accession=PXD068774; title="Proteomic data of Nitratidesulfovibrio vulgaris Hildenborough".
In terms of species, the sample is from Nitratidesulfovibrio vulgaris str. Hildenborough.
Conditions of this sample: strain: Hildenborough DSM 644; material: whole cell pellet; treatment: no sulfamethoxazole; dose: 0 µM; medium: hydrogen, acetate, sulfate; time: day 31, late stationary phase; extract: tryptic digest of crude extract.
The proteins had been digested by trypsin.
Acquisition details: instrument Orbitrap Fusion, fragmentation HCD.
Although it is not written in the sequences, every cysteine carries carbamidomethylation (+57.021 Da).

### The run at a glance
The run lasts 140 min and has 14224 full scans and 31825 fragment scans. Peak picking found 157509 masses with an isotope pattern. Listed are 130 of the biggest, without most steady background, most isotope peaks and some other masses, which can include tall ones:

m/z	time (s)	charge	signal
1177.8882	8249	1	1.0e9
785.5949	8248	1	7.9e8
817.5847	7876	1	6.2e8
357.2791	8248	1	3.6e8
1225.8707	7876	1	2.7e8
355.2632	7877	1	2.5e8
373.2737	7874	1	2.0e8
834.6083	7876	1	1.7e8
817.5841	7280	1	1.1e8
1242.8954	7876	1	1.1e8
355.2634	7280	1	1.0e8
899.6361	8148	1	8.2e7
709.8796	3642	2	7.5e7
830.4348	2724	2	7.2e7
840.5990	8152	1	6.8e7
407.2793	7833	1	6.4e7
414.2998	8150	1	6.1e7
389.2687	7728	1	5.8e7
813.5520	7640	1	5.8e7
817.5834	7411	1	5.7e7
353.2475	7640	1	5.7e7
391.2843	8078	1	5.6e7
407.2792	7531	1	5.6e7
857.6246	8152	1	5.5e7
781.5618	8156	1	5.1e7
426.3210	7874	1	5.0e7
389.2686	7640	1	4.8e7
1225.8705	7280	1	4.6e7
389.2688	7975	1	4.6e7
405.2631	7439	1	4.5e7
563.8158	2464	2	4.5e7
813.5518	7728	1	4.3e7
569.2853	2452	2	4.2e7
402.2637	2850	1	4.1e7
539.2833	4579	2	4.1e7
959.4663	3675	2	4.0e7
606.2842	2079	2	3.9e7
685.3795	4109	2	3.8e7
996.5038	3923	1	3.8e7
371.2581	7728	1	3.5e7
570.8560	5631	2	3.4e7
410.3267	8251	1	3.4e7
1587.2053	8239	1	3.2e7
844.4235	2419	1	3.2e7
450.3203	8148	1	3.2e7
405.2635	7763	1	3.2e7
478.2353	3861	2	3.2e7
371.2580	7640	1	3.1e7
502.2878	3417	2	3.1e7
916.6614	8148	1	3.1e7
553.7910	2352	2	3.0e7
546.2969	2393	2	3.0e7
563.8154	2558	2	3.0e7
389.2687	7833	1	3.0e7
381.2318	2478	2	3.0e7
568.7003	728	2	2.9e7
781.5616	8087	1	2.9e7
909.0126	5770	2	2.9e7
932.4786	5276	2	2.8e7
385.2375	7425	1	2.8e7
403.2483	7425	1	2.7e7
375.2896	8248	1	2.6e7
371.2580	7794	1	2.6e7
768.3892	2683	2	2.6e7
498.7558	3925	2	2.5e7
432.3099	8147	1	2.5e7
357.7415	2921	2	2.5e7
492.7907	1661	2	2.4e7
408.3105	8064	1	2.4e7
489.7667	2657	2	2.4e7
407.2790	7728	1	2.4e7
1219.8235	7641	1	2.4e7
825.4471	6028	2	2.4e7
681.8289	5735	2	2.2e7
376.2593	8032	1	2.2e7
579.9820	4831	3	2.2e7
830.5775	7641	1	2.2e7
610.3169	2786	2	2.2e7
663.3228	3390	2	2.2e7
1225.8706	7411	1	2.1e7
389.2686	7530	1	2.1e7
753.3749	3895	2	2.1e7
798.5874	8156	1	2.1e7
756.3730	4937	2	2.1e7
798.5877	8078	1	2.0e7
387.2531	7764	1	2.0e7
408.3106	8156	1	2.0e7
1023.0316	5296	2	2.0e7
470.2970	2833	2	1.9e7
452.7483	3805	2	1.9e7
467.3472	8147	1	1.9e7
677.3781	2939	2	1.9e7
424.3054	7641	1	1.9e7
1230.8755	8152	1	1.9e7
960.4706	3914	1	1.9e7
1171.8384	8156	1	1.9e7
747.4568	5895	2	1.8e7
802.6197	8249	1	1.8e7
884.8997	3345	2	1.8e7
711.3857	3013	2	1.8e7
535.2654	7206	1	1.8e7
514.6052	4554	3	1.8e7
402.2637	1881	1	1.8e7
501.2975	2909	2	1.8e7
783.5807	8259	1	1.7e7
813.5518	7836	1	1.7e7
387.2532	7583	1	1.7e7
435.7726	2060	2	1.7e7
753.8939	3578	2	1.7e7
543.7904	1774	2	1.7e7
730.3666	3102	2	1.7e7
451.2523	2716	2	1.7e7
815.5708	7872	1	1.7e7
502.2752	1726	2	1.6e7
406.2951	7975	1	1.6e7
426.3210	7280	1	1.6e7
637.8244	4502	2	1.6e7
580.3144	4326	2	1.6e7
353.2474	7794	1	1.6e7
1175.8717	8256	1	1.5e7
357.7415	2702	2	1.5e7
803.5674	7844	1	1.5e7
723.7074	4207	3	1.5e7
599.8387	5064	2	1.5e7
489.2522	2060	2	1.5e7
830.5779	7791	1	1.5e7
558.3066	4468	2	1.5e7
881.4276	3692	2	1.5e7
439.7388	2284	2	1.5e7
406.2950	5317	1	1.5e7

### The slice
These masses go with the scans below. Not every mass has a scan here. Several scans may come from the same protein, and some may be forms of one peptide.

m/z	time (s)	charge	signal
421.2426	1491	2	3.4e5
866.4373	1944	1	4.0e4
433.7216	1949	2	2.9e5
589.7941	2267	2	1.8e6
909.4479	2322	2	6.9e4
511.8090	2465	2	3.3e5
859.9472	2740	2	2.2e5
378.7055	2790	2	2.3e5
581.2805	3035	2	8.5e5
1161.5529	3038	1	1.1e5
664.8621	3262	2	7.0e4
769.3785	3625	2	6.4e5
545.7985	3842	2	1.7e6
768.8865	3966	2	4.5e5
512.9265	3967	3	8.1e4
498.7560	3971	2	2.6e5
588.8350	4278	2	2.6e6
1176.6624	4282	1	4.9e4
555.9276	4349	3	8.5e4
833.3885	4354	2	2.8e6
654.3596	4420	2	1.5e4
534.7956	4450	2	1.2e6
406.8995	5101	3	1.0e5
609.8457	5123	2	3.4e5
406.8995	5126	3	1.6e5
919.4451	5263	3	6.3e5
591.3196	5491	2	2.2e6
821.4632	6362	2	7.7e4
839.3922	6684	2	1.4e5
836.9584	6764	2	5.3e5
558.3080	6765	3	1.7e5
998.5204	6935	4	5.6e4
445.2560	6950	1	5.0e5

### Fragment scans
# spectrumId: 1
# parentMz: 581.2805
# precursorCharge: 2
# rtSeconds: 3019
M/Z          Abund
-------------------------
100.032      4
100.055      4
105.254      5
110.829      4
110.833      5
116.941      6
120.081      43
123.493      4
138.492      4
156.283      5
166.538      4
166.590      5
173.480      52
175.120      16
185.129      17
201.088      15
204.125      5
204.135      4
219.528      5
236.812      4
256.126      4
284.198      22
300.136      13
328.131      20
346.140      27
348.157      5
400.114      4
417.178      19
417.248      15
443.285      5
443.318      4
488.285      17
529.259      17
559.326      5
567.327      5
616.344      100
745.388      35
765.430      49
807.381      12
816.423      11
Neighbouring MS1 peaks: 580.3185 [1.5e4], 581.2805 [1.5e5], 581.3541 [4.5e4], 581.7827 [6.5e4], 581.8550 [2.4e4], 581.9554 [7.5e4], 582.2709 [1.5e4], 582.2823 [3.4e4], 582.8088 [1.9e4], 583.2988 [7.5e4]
Ranked matches:
#1 (-17.03)-QSFAEGAALER (prob. 0.99)
Source protein: L-glutamate gamma-semialdehyde dehydrogenase (putA, Q725V6)
Fragment ions: 175.120 is y1; 417.248 is y3; 488.285 is y4; 559.326 is y5; 616.344 is y6; 745.388 is y7; 816.423 is y8; 346.140 is b3; 417.178 is b4; 328.131 is b3-H2O; 185.129 is internal AL; 201.088 is internal AE; 348.157 is internal FAE; 120.081 is imm(F)

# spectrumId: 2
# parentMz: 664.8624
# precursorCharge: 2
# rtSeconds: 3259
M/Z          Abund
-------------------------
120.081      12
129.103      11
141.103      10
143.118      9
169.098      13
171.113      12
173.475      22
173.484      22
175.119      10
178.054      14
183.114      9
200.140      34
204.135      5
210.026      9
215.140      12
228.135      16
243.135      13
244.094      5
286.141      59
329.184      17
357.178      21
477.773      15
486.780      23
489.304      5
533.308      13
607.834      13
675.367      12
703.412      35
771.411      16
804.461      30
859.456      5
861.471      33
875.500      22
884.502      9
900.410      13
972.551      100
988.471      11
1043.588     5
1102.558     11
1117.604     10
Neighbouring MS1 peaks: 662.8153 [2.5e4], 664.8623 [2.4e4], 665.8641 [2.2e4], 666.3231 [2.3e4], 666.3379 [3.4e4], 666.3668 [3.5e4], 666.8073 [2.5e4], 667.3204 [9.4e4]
Ranked matches:
#1 LGDAPATGLSASLR (prob. 0.99)
Source protein: tRNA uridine 5-carboxymethylaminomethyl modification enzyme MnmG (mnmG, Q72B11)
Fragment ions: 175.119 is y1; 533.308 is y5; 703.412 is y7; 804.461 is y8; 875.500 is y9; 972.551 is y10; 486.780 is y10++; 1043.588 is y11; 171.113 is b2; 286.141 is b3; 357.178 is b4; 477.773 is y10-H2O++; 143.118 is a2; 329.184 is a4; 141.103 is internal AP-CO; 169.098 is internal AP; 244.094 is internal GDA

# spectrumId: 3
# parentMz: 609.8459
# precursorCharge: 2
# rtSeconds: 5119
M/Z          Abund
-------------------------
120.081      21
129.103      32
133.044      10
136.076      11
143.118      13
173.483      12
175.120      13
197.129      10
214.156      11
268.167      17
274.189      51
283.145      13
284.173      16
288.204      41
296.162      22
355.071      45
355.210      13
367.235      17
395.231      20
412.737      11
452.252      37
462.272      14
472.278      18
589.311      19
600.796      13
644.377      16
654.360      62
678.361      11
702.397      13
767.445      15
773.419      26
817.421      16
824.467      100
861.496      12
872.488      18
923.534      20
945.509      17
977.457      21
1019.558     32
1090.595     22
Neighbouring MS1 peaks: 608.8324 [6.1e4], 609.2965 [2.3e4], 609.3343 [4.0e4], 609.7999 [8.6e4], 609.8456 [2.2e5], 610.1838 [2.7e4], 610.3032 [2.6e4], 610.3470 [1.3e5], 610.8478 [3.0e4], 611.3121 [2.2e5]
Ranked matches:
#1 KAFVEALADVR (prob. 0.99)
Source protein: L-glutamate gamma-semialdehyde dehydrogenase (putA, Q725V6)
Fragment ions: 175.120 is y1; 274.189 is y2; 644.377 is y6; 773.419 is y7; 872.488 is y8; 1019.558 is y9; 1090.595 is y10; 945.509 is b9; 120.081 is imm(F)

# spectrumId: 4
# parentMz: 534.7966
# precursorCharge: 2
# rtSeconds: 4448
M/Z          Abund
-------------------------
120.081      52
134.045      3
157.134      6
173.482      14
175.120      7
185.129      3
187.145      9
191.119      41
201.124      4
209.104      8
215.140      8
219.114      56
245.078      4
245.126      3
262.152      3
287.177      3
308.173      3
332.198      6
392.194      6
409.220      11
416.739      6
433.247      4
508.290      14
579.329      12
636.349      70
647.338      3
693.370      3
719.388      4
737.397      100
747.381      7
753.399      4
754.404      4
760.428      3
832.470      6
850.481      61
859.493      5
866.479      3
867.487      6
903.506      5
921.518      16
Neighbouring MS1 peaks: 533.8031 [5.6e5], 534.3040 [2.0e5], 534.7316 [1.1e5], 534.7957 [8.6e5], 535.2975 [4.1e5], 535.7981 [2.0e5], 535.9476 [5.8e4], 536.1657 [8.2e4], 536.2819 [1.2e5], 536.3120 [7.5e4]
Ranked matches:
#1 FALTGAVFSR (prob. 0.99)
Source protein: L-glutamate gamma-semialdehyde dehydrogenase (putA, Q725V6)
Fragment ions: 175.120 is y1; 262.152 is y2; 409.220 is y3; 508.290 is y4; 579.329 is y5; 636.349 is y6; 737.397 is y7; 850.481 is y8; 921.518 is y9; 219.114 is b2; 332.198 is b3; 433.247 is b4; 245.126 is y2-NH3; 392.194 is y3-NH3; 719.388 is y7-H2O; 832.470 is y8-H2O; 416.739 is y8-H2O++; 903.506 is y9-H2O; 191.119 is a2; 157.134 is internal AL-CO; 185.129 is internal AL; 187.145 is internal LT-CO; 215.140 is internal LT; 120.081 is imm(F)

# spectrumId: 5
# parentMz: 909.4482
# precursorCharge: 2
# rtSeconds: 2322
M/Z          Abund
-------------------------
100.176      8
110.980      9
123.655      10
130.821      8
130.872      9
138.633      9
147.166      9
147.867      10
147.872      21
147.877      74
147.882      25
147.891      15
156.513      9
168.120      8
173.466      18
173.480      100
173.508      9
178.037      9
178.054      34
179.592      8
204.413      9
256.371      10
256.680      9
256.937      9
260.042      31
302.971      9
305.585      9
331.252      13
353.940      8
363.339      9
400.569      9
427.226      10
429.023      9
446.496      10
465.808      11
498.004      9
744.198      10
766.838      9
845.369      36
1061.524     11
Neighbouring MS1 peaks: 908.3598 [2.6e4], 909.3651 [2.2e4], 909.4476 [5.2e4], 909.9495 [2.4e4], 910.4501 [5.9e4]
Ranked matches: no confident match

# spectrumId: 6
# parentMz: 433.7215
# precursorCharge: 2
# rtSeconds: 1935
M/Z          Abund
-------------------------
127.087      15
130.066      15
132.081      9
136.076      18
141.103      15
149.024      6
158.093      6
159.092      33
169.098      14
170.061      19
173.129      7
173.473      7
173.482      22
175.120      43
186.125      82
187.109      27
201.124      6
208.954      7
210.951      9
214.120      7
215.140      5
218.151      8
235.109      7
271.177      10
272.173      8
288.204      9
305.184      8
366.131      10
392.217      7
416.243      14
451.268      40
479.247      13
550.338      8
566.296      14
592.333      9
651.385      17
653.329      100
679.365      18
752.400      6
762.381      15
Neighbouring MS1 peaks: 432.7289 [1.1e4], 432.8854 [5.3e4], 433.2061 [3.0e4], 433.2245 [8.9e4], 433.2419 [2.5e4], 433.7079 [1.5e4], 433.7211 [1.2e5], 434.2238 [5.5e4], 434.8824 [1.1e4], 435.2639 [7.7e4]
Ranked matches:
#1 NVSDYIR (prob. 0.99)
Source protein: L-glutamate gamma-semialdehyde dehydrogenase (putA, Q725V6)
Fragment ions: 175.120 is y1; 288.204 is y2; 451.268 is y3; 566.296 is y4; 653.329 is y5; 752.400 is y6; 214.120 is b2; 158.093 is y1-NH3; 271.177 is y2-NH3; 186.125 is a2; 169.098 is internal VS-H2O; 187.109 is internal VS; 366.131 is internal SDY; 136.076 is imm(Y)
Looks chimeric with: WSLSSSAK (2+, m/z 433.22): 218.151 is y2; 305.184 is y3; 392.217 is y4; 479.247 is y5; 592.333 is y6; 679.365 is y7

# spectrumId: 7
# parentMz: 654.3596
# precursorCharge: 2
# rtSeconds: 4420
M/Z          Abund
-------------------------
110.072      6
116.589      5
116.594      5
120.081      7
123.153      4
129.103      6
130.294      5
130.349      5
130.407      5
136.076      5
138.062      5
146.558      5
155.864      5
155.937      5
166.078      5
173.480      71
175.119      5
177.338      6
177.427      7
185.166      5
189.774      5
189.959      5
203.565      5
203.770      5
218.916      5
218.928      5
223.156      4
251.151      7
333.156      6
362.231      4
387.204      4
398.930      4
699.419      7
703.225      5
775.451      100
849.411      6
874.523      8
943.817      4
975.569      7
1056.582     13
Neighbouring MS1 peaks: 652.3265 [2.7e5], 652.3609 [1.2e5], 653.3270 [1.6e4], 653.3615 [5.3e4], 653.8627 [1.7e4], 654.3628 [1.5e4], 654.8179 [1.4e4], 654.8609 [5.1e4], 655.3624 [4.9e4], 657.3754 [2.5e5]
Ranked matches:
#1 FGQTVPLYIGGR (prob. 0.65)
Source protein: L-glutamate gamma-semialdehyde dehydrogenase (putA, Q725V6), if the peptide is right
Fragment ions: 175.119 is y1; 775.451 is y7; 874.523 is y8; 975.569 is y9; 333.156 is b3; 120.081 is imm(F); 136.076 is imm(Y)

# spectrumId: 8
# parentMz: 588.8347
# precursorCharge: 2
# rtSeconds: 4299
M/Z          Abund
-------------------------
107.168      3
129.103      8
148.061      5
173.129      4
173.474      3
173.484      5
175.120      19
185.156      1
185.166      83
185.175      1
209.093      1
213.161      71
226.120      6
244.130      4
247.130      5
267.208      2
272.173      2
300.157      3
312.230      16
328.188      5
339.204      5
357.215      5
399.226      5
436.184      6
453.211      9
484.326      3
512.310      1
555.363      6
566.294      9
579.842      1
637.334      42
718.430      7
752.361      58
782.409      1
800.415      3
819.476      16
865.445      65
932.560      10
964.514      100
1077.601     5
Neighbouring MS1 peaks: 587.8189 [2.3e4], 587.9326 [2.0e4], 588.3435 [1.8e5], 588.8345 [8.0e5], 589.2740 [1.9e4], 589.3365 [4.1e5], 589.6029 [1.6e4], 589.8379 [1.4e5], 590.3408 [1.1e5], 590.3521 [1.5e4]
Ranked matches:
#1 VIVLDAIYDR (prob. 0.99)
Source protein: L-glutamate gamma-semialdehyde dehydrogenase (putA, Q725V6)
Fragment ions: 175.120 is y1; 453.211 is y3; 566.294 is y4; 637.334 is y5; 752.361 is y6; 865.445 is y7; 964.514 is y8; 1077.601 is y9; 213.161 is b2; 312.230 is b3; 436.184 is y3-NH3; 185.166 is a2; 300.157 is internal LDA; 328.188 is internal VLD; 399.226 is internal VLDA

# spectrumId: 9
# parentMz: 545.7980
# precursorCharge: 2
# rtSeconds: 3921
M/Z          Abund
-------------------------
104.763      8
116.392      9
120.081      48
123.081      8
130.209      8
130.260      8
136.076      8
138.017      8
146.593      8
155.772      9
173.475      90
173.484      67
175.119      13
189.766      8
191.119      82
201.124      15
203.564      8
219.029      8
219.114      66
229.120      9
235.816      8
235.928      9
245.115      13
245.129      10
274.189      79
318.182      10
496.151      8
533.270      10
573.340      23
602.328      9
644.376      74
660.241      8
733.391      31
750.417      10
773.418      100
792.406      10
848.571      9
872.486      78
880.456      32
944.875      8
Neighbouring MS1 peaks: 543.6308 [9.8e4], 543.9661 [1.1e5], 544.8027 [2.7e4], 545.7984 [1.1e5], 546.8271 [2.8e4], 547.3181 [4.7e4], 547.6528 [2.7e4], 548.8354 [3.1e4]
Against scan 3, this peptide measures about 128.10 Da lighter. The peaks in common include that scan's y1, y2, y6, y7 and y8.
Ranked matches:
#1 AFVEALADVR (prob. 0.99)
Source protein: L-glutamate gamma-semialdehyde dehydrogenase (putA, Q725V6)
Fragment ions: 175.119 is y1; 274.189 is y2; 573.340 is y5; 644.376 is y6; 773.418 is y7; 872.486 is y8; 219.114 is b2; 318.182 is b3; 191.119 is a2; 201.124 is internal VE-CO; 229.120 is internal VE; 120.081 is imm(F)

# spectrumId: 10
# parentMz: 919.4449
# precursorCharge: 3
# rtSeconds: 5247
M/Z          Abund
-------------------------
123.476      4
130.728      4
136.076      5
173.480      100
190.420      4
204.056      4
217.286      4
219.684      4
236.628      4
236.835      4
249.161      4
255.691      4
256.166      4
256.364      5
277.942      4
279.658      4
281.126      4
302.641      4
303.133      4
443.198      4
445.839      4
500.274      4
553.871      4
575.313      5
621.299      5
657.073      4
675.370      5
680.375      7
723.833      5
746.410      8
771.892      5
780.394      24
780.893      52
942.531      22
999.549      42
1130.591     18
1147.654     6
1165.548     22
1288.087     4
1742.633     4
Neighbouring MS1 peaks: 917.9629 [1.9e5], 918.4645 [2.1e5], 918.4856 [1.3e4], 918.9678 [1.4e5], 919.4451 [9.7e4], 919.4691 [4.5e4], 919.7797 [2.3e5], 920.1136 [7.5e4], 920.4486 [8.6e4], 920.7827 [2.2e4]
Ranked matches:
#1 AASSIHIGPSEDPSNYMGPVADATLQK (prob. 0.90)
Source protein: L-glutamate gamma-semialdehyde dehydrogenase (putA, Q725V6)
Fragment ions: 675.370 is y6; 746.410 is y7; 942.531 is y9; 999.549 is y10; 500.274 is y10++; 1130.591 is y11; 680.375 is b7; 1165.548 is b12; 723.833 is b15-NH3++; 136.076 is imm(Y)

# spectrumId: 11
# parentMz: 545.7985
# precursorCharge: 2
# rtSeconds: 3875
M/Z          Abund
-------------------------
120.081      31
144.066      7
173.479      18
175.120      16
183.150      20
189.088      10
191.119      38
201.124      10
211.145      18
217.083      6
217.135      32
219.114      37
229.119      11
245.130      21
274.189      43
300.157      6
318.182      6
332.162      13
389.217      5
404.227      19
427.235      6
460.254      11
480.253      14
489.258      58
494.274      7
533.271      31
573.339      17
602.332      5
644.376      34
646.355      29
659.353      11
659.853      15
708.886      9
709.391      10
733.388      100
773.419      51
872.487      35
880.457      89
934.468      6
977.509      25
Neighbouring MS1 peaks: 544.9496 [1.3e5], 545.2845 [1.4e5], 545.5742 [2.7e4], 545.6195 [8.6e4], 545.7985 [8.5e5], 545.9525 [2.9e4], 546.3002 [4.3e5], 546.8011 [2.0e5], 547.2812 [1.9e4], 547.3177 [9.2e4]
Same precursor as scan 9. Shared peaks include that scan's b2, b3, y1, y2, y5, y6, y7 and y8.
Ranked matches:
#1 AFVEALADVR (prob. 0.99)
Source protein: L-glutamate gamma-semialdehyde dehydrogenase (putA, Q725V6)
Fragment ions: 175.120 is y1; 274.189 is y2; 389.217 is y3; 460.254 is y4; 573.339 is y5; 644.376 is y6; 773.419 is y7; 872.487 is y8; 219.114 is b2; 318.182 is b3; 191.119 is a2; 300.157 is internal VEA; 120.081 is imm(F)

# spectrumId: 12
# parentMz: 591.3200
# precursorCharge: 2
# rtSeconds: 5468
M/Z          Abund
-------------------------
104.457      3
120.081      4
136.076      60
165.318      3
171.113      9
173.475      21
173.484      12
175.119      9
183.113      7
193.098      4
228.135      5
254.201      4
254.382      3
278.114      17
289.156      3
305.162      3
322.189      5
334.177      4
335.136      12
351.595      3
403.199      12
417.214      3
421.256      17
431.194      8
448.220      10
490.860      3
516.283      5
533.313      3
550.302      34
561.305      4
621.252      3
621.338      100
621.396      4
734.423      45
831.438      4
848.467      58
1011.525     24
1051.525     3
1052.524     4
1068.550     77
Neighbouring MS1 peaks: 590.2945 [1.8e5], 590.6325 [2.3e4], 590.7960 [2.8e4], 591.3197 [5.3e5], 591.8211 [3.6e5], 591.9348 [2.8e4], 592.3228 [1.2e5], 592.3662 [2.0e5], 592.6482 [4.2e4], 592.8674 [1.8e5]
Ranked matches:
#1 IGYNLAEVFR (prob. 0.99)
Source protein: L-glutamate gamma-semialdehyde dehydrogenase (putA, Q725V6)
Fragment ions: 175.119 is y1; 322.189 is y2; 421.256 is y3; 550.302 is y4; 621.338 is y5; 734.423 is y6; 848.467 is y7; 1011.525 is y8; 1068.550 is y9; 171.113 is b2; 334.177 is b3; 448.220 is b4; 561.305 is b5; 305.162 is y2-NH3; 831.438 is y7-NH3; 1051.525 is y9-NH3; 431.194 is b4-NH3; 533.313 is a5; 228.135 is internal NL; 278.114 is internal YN; 335.136 is internal GYN; 120.081 is imm(F); 136.076 is imm(Y); 1052.524 is y9-NH3 isotope

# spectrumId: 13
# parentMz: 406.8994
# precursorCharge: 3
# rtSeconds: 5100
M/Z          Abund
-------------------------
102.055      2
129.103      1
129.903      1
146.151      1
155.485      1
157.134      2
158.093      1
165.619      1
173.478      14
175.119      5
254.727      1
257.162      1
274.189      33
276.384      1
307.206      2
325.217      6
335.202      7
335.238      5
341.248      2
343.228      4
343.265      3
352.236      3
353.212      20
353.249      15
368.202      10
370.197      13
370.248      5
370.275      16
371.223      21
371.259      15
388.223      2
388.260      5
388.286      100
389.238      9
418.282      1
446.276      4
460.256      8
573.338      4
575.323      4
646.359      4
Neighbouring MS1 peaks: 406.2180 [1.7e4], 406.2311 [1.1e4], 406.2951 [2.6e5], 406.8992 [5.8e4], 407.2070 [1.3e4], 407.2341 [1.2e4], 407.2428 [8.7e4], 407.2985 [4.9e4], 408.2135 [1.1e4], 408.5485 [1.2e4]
Against scan 11, this peptide measures about 128.09 Da heavier. The peaks in common include scan 11's y1, y2, y4 and y5. Shifted by that mass: that scan's b3 to 446.276 (b4 here).
Ranked matches:
#1 KAFVEALADVR (prob. 0.99)
Source protein: L-glutamate gamma-semialdehyde dehydrogenase (putA, Q725V6)
Fragment ions: 175.119 is y1; 274.189 is y2; 460.256 is y4; 573.338 is y5; 446.276 is b4; 575.323 is b5; 646.359 is b6; 158.093 is y1-NH3; 257.162 is y2-NH3; 371.223 is b7-H2O++; 418.282 is a4; 102.055 is imm(E)

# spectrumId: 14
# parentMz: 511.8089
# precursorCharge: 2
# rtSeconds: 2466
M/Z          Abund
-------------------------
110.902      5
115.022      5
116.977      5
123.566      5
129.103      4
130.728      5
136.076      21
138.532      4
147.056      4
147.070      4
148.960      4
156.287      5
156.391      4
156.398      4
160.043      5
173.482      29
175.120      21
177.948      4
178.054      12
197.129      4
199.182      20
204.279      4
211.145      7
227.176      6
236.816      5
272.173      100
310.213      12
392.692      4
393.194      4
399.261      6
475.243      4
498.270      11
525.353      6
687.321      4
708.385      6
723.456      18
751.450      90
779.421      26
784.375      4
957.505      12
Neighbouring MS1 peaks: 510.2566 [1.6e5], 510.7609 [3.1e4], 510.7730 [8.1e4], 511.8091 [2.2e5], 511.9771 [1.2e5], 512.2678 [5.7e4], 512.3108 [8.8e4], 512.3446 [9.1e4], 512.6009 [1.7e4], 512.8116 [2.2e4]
Ranked matches:
#1 LLAARPEPR (prob. 0.98)
Source protein: L-glutamate gamma-semialdehyde dehydrogenase (putA, Q725V6)
Fragment ions: 175.120 is y1; 272.173 is y2; 498.270 is y4; 227.176 is b2; 525.353 is b5; 751.450 is b7; 708.385 is y6-NH3; 779.421 is y7-NH3; 199.182 is a2; 723.456 is a7

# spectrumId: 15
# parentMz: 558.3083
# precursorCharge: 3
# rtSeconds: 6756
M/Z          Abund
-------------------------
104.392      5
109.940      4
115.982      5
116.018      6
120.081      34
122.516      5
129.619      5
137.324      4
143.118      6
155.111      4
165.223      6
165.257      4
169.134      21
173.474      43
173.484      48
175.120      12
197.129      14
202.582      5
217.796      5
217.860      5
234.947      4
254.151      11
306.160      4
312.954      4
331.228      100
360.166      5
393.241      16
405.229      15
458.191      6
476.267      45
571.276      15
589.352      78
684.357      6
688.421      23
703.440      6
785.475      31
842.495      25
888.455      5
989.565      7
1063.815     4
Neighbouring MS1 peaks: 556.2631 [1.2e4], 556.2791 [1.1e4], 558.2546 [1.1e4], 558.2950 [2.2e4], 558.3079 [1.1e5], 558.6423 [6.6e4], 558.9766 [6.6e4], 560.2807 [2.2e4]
Ranked matches:
#1 IAQEEIFGPVLAVMR (prob. 0.99)
Source protein: L-glutamate gamma-semialdehyde dehydrogenase (putA, Q725V6)
Fragment ions: 175.120 is y1; 306.160 is y2; 405.229 is y3; 476.267 is y4; 589.352 is y5; 688.421 is y6; 785.475 is y7; 393.241 is y7++; 842.495 is y8; 989.565 is y9; 571.276 is b5; 684.357 is b6; 888.455 is b8; 169.134 is internal PV-CO; 197.129 is internal PV; 254.151 is internal GPV; 458.191 is internal AQEE; 120.081 is imm(F)

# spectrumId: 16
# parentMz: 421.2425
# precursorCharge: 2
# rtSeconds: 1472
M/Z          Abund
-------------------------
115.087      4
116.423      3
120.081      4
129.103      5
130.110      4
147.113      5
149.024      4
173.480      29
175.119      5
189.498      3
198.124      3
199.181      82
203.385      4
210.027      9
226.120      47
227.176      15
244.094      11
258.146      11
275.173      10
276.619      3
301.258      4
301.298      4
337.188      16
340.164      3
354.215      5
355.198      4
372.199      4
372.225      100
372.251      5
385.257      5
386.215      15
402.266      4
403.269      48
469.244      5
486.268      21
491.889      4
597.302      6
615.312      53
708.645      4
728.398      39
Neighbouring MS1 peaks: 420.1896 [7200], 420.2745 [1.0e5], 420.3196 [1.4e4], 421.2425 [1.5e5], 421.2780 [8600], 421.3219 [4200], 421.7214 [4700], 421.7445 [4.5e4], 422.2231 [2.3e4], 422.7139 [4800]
Ranked matches:
#1 LLENPQK (prob. 0.99)
Source protein: L-glutamate gamma-semialdehyde dehydrogenase (putA, Q725V6)
Fragment ions: 147.113 is y1; 275.173 is y2; 372.225 is y3; 486.268 is y4; 615.312 is y5; 728.398 is y6; 227.176 is b2; 129.103 is y1-H2O; 258.146 is y2-NH3; 354.215 is y3-H2O; 355.198 is y3-NH3; 469.244 is y4-NH3; 597.302 is y5-H2O; 199.181 is a2; 198.124 is internal PQ-CO; 226.120 is internal PQ; 244.094 is internal EN; 340.164 is internal NPQ

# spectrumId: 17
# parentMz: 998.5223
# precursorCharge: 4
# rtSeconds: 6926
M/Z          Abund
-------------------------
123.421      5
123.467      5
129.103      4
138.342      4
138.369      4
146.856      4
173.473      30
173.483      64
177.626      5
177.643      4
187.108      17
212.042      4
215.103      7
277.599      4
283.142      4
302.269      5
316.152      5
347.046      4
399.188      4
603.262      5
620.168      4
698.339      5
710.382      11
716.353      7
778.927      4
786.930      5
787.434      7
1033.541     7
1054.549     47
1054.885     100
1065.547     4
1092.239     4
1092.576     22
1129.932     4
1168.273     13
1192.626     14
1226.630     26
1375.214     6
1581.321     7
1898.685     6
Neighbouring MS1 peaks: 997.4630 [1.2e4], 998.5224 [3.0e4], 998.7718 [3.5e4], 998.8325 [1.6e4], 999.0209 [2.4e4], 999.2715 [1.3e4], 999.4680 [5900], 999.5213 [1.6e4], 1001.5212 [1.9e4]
Ranked matches:
#1 DVTTADLIPTTNPAKPAEVVASICQAGRPEIDDAIAAAK picked at isotope +1 (prob. 0.60)
Source protein: L-glutamate gamma-semialdehyde dehydrogenase (putA, Q725V6), if the peptide is right
Fragment ions: 1226.630 is y24++; 1581.321 is y31++; 1054.549 is y31+++; 1092.239 is y32+++; 1129.932 is y33+++; 1168.273 is y34+++; 215.103 is b2; 316.152 is b3; 603.262 is b6; 716.353 is b7; 129.103 is y1-H2O; 399.188 is b4-H2O; 698.339 is b7-H2O; 187.108 is a2; 283.142 is internal NPA; 1054.885 is y31+++ isotope; 1092.576 is y32+++ isotope

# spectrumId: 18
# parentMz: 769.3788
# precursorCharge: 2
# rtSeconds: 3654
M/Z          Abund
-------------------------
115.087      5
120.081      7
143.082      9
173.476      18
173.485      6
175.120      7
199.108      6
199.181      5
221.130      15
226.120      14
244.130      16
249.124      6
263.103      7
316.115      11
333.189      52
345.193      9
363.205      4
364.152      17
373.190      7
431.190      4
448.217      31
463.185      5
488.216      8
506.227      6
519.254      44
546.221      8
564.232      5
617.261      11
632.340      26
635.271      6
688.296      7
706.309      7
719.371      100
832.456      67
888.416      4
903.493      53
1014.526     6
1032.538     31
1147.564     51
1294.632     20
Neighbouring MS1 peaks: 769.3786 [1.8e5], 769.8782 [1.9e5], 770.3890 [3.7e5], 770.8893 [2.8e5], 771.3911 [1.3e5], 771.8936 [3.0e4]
Ranked matches:
#1 AATFDEALSIAN(+0.98)GTR (prob. 0.99)
Source protein: L-glutamate gamma-semialdehyde dehydrogenase (putA, Q725V6)
Fragment ions: 175.120 is y1; 333.189 is y3; 448.217 is y4; 519.254 is y5; 632.340 is y6; 719.371 is y7; 832.456 is y8; 903.493 is y9; 1032.538 is y10; 1147.564 is y11; 1294.632 is y12; 143.082 is b2; 244.130 is b3; 506.227 is b5; 635.271 is b6; 706.309 is b7; 431.190 is y4-NH3; 1014.526 is y10-H2O; 226.120 is b3-H2O; 373.190 is b4-H2O; 488.216 is b5-H2O; 617.261 is b6-H2O; 688.296 is b7-H2O; 888.416 is b9-H2O; 115.087 is a2; 221.130 is internal TF-CO; 249.124 is internal TF; 263.103 is internal FD; 316.115 is internal DEA; 364.152 is internal TFD; 463.185 is internal FDEA; 120.081 is imm(F)

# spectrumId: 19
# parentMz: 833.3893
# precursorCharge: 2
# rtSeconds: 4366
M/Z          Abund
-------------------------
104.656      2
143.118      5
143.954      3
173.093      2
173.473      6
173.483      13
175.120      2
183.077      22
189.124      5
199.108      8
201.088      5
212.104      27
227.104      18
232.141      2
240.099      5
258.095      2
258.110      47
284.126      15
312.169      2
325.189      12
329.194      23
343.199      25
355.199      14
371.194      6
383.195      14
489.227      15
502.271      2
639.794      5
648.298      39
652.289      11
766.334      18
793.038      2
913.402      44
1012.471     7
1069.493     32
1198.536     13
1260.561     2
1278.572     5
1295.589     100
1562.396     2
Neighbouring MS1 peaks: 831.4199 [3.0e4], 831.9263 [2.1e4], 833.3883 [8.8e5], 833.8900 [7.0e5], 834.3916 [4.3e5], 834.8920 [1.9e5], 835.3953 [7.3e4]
Ranked matches:
#1 EAGLPEGVFNYCPGR (prob. 0.99)
Source protein: L-glutamate gamma-semialdehyde dehydrogenase (putA, Q725V6)
Fragment ions: 175.120 is y1; 232.141 is y2; 329.194 is y3; 489.227 is y4; 652.289 is y5; 766.334 is y6; 913.402 is y7; 1012.471 is y8; 1069.493 is y9; 1198.536 is y10; 1295.589 is y11; 648.298 is y11++; 201.088 is b2; 258.110 is b3; 371.194 is b4; 312.169 is y3-NH3; 1278.572 is y11-NH3; 183.077 is b2-H2O; 240.099 is b3-H2O; 173.093 is a2; 343.199 is a4; 199.108 is internal PE-CO; 227.104 is internal PE; 284.126 is internal PEG; 383.195 is internal PEGV

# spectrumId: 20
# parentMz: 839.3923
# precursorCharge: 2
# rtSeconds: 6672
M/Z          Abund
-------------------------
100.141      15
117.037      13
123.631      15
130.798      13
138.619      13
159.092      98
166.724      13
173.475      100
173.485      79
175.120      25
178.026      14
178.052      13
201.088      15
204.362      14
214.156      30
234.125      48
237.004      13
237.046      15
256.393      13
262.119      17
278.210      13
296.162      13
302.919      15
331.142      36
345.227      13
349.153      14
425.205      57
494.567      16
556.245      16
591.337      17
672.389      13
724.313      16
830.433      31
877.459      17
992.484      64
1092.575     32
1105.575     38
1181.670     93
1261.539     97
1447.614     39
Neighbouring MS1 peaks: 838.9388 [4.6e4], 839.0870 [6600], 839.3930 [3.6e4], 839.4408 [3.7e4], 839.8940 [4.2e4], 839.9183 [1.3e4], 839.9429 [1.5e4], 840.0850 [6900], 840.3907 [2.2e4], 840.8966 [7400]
Ranked matches:
#1 RGFTPIDEDDDWIV (prob. 0.60)
Source protein: L-glutamate gamma-semialdehyde dehydrogenase (putA, Q725V6), if the peptide is right
Fragment ions: 672.389 is b6; 1261.539 is b11; 1447.614 is b12; 724.313 is b12++; 159.092 is imm(W)

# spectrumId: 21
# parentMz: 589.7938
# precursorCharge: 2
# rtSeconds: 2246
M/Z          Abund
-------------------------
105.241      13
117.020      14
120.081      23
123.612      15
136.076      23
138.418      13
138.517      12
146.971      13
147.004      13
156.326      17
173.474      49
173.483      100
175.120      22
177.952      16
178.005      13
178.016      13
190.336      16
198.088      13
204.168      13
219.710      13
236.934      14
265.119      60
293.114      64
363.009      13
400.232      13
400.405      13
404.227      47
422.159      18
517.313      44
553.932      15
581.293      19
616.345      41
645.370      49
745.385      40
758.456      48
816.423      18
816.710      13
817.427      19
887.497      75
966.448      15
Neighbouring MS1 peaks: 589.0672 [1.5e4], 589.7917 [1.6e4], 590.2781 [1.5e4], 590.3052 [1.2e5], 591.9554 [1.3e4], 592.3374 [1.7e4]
Relative to scan 1, this peptide measures about 17.03 Da heavier. Recurring here: that scan's y1, y6, y7 and y8.
Ranked matches:
#1 QSFAEGAALER (prob. 0.90)
Source protein: L-glutamate gamma-semialdehyde dehydrogenase (putA, Q725V6)
Fragment ions: 175.120 is y1; 616.345 is y6; 745.385 is y7; 816.423 is y8; 198.088 is b2-H2O; 120.081 is imm(F); 817.427 is y8 isotope
Looks chimeric with: YEELQITAGR (2+, m/z 590.31): 293.114 is b2; 404.227 is y4; 422.159 is b3; 517.313 is y5; 645.370 is y6; 758.456 is y7; 887.497 is y8

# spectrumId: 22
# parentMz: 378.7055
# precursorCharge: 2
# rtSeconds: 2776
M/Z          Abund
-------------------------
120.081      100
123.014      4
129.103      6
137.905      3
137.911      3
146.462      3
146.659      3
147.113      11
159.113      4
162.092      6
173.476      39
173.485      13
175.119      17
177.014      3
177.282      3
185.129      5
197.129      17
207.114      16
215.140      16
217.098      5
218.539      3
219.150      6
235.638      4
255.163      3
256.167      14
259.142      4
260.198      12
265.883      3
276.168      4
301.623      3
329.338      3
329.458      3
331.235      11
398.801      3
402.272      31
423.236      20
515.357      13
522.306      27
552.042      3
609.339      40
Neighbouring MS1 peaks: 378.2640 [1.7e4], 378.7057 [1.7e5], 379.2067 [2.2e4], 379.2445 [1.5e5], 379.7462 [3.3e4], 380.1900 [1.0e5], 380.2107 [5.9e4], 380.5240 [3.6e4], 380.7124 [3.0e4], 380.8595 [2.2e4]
Ranked matches: none found

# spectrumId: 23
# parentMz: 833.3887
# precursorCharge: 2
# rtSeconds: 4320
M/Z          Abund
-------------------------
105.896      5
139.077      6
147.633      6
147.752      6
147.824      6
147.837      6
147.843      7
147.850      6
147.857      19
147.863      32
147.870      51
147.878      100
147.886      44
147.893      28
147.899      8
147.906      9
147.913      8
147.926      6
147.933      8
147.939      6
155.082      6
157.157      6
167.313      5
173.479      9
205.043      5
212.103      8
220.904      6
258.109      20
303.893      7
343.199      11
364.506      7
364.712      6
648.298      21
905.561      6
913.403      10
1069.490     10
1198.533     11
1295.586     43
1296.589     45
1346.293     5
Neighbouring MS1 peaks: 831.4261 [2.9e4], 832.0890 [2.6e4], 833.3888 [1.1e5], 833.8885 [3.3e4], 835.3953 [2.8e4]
The same precursor as scan 19. The peaks in common include scan 19's b3, y7, y9, y10, y11 and y11++.
Ranked matches:
#1 EAGLPEGVFNYCPGR (prob. 0.90)
Source protein: L-glutamate gamma-semialdehyde dehydrogenase (putA, Q725V6)
Fragment ions: 913.403 is y7; 1069.490 is y9; 1198.533 is y10; 1295.586 is y11; 648.298 is y11++; 258.109 is b3; 1296.589 is y11 isotope

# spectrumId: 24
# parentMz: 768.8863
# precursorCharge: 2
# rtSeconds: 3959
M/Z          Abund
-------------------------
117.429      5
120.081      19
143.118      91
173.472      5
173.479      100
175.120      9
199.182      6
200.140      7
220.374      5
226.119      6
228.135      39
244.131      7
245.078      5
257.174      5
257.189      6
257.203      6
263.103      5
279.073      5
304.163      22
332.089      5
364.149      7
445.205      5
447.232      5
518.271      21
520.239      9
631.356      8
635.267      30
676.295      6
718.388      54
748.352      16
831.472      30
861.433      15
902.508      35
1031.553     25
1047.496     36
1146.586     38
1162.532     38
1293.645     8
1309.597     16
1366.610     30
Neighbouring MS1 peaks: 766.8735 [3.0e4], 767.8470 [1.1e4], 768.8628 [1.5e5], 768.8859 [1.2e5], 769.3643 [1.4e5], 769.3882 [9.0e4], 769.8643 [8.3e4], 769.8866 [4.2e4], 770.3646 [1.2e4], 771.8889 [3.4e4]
Relative to scan 18, the neutral mass is about 0.98 Da lighter. The peaks in common include that scan's b3, b6 and y1. Moved by the same mass: that scan's y4 to 447.232, y5 to 518.271, y6 to 631.356, y7 to 718.388, y8 to 831.472.
Ranked matches:
#1 AATFDEALSIANGTR (prob. 0.99)
Source protein: L-glutamate gamma-semialdehyde dehydrogenase (putA, Q725V6)
Fragment ions: 175.120 is y1; 447.232 is y4; 518.271 is y5; 631.356 is y6; 718.388 is y7; 831.472 is y8; 902.508 is y9; 1031.553 is y10; 1146.586 is y11; 1293.645 is y12; 244.131 is b3; 635.267 is b6; 226.119 is b3-H2O; 364.149 is internal TFD; 120.081 is imm(F)

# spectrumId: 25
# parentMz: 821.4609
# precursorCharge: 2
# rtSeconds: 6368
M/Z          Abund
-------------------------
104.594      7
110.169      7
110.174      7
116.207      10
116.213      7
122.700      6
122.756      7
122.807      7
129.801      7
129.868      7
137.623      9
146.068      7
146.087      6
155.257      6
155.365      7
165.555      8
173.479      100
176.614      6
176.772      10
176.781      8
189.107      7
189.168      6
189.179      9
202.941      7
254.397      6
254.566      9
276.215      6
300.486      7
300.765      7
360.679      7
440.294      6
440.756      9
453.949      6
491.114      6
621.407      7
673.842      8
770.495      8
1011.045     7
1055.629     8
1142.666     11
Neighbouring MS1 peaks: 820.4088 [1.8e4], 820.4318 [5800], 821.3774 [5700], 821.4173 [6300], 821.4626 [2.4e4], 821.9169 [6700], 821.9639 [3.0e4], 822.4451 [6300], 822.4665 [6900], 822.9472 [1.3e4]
Ranked matches:
#1 LGTDLSGLDLLQQIR (prob. 0.60)
Source protein: Response regulator (DVU_0138, Q72FS5), if the peptide is right
Fragment ions: 770.495 is y6; 1055.629 is y9; 1142.666 is y10

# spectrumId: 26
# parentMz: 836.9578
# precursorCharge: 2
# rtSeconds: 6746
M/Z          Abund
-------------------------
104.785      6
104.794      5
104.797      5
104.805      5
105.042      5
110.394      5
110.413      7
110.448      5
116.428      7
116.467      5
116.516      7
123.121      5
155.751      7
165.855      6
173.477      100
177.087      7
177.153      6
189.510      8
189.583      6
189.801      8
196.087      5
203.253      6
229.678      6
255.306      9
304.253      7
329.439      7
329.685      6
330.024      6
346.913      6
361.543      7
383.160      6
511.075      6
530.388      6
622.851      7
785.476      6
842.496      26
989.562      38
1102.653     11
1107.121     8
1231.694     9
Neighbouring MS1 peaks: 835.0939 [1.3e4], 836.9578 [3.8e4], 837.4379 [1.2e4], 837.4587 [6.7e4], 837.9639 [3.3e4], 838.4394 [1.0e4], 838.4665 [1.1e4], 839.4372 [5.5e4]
The same neutral mass as scan 15, in a different charge state and at about the same time. The peaks in common include that scan's y7, y8 and y9.
Ranked matches:
#1 IAQEEIFGPVLAVMR (prob. 0.90)
Source protein: L-glutamate gamma-semialdehyde dehydrogenase (putA, Q725V6)
Fragment ions: 785.476 is y7; 842.496 is y8; 989.562 is y9; 1102.653 is y10; 1231.694 is y11

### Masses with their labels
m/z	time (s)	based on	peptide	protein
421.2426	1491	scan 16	LLENPQK	putA
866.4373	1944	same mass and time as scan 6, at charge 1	NVSDYIR	putA
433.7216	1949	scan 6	NVSDYIR	putA
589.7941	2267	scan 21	QSFAEGAALER	putA
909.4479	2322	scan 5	no label	-
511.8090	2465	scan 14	LLAARPEPR	putA
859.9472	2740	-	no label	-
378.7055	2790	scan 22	no label	-
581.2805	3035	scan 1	(-17.03)-QSFAEGAALER	putA
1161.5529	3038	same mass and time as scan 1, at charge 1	(-17.03)-QSFAEGAALER	putA
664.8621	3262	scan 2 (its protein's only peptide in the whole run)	LGDAPATGLSASLR	mnmG (rests on one peptide)
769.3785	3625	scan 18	AATFDEALSIAN(+0.98)GTR	putA
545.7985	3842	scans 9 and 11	AFVEALADVR	putA
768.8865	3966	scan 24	AATFDEALSIANGTR	putA
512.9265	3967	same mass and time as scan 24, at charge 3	AATFDEALSIANGTR	putA
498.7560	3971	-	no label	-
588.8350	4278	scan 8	VIVLDAIYDR	putA
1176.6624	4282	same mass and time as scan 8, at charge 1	VIVLDAIYDR	putA
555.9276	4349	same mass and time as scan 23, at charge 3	EAGLPEGVFNYCPGR	putA
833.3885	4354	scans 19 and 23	EAGLPEGVFNYCPGR	putA
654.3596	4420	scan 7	FGQTVPLYIGGR (uncertain)	putA, if the peptide is right
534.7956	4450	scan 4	FALTGAVFSR	putA
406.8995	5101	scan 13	KAFVEALADVR	putA
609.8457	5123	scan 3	KAFVEALADVR	putA
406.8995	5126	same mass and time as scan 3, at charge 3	KAFVEALADVR	putA
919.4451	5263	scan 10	AASSIHIGPSEDPSNYMGPVADATLQK	putA
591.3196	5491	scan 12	IGYNLAEVFR	putA
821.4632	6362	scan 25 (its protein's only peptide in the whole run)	LGTDLSGLDLLQQIR (uncertain)	Response regulator (Q72FS5), if the peptide is right (rests on one peptide)
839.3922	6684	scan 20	RGFTPIDEDDDWIV (uncertain)	putA, if the peptide is right
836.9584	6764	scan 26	IAQEEIFGPVLAVMR	putA
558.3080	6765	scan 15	IAQEEIFGPVLAVMR	putA
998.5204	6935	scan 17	DVTTADLIPTTNPAKPAEVVASICQAGRPEIDDAIAAAK picked at isotope +1 (uncertain)	putA, if the peptide is right
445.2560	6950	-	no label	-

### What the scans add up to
- Scans 1, 3, 4, 6, 8, 9, 10, 11, 12, 13, 14, 15, 16, 18, 19, 21, 23, 24 and 26: 13 peptides of L-glutamate gamma-semialdehyde dehydrogenase (putA, Q725V6). These scans cover residues 438-455, 460-468, 495-505, 688-712, 801-810, 818-851 and 887-926 of its 1006 residues. Scans 7, 17 and 20 may belong here too.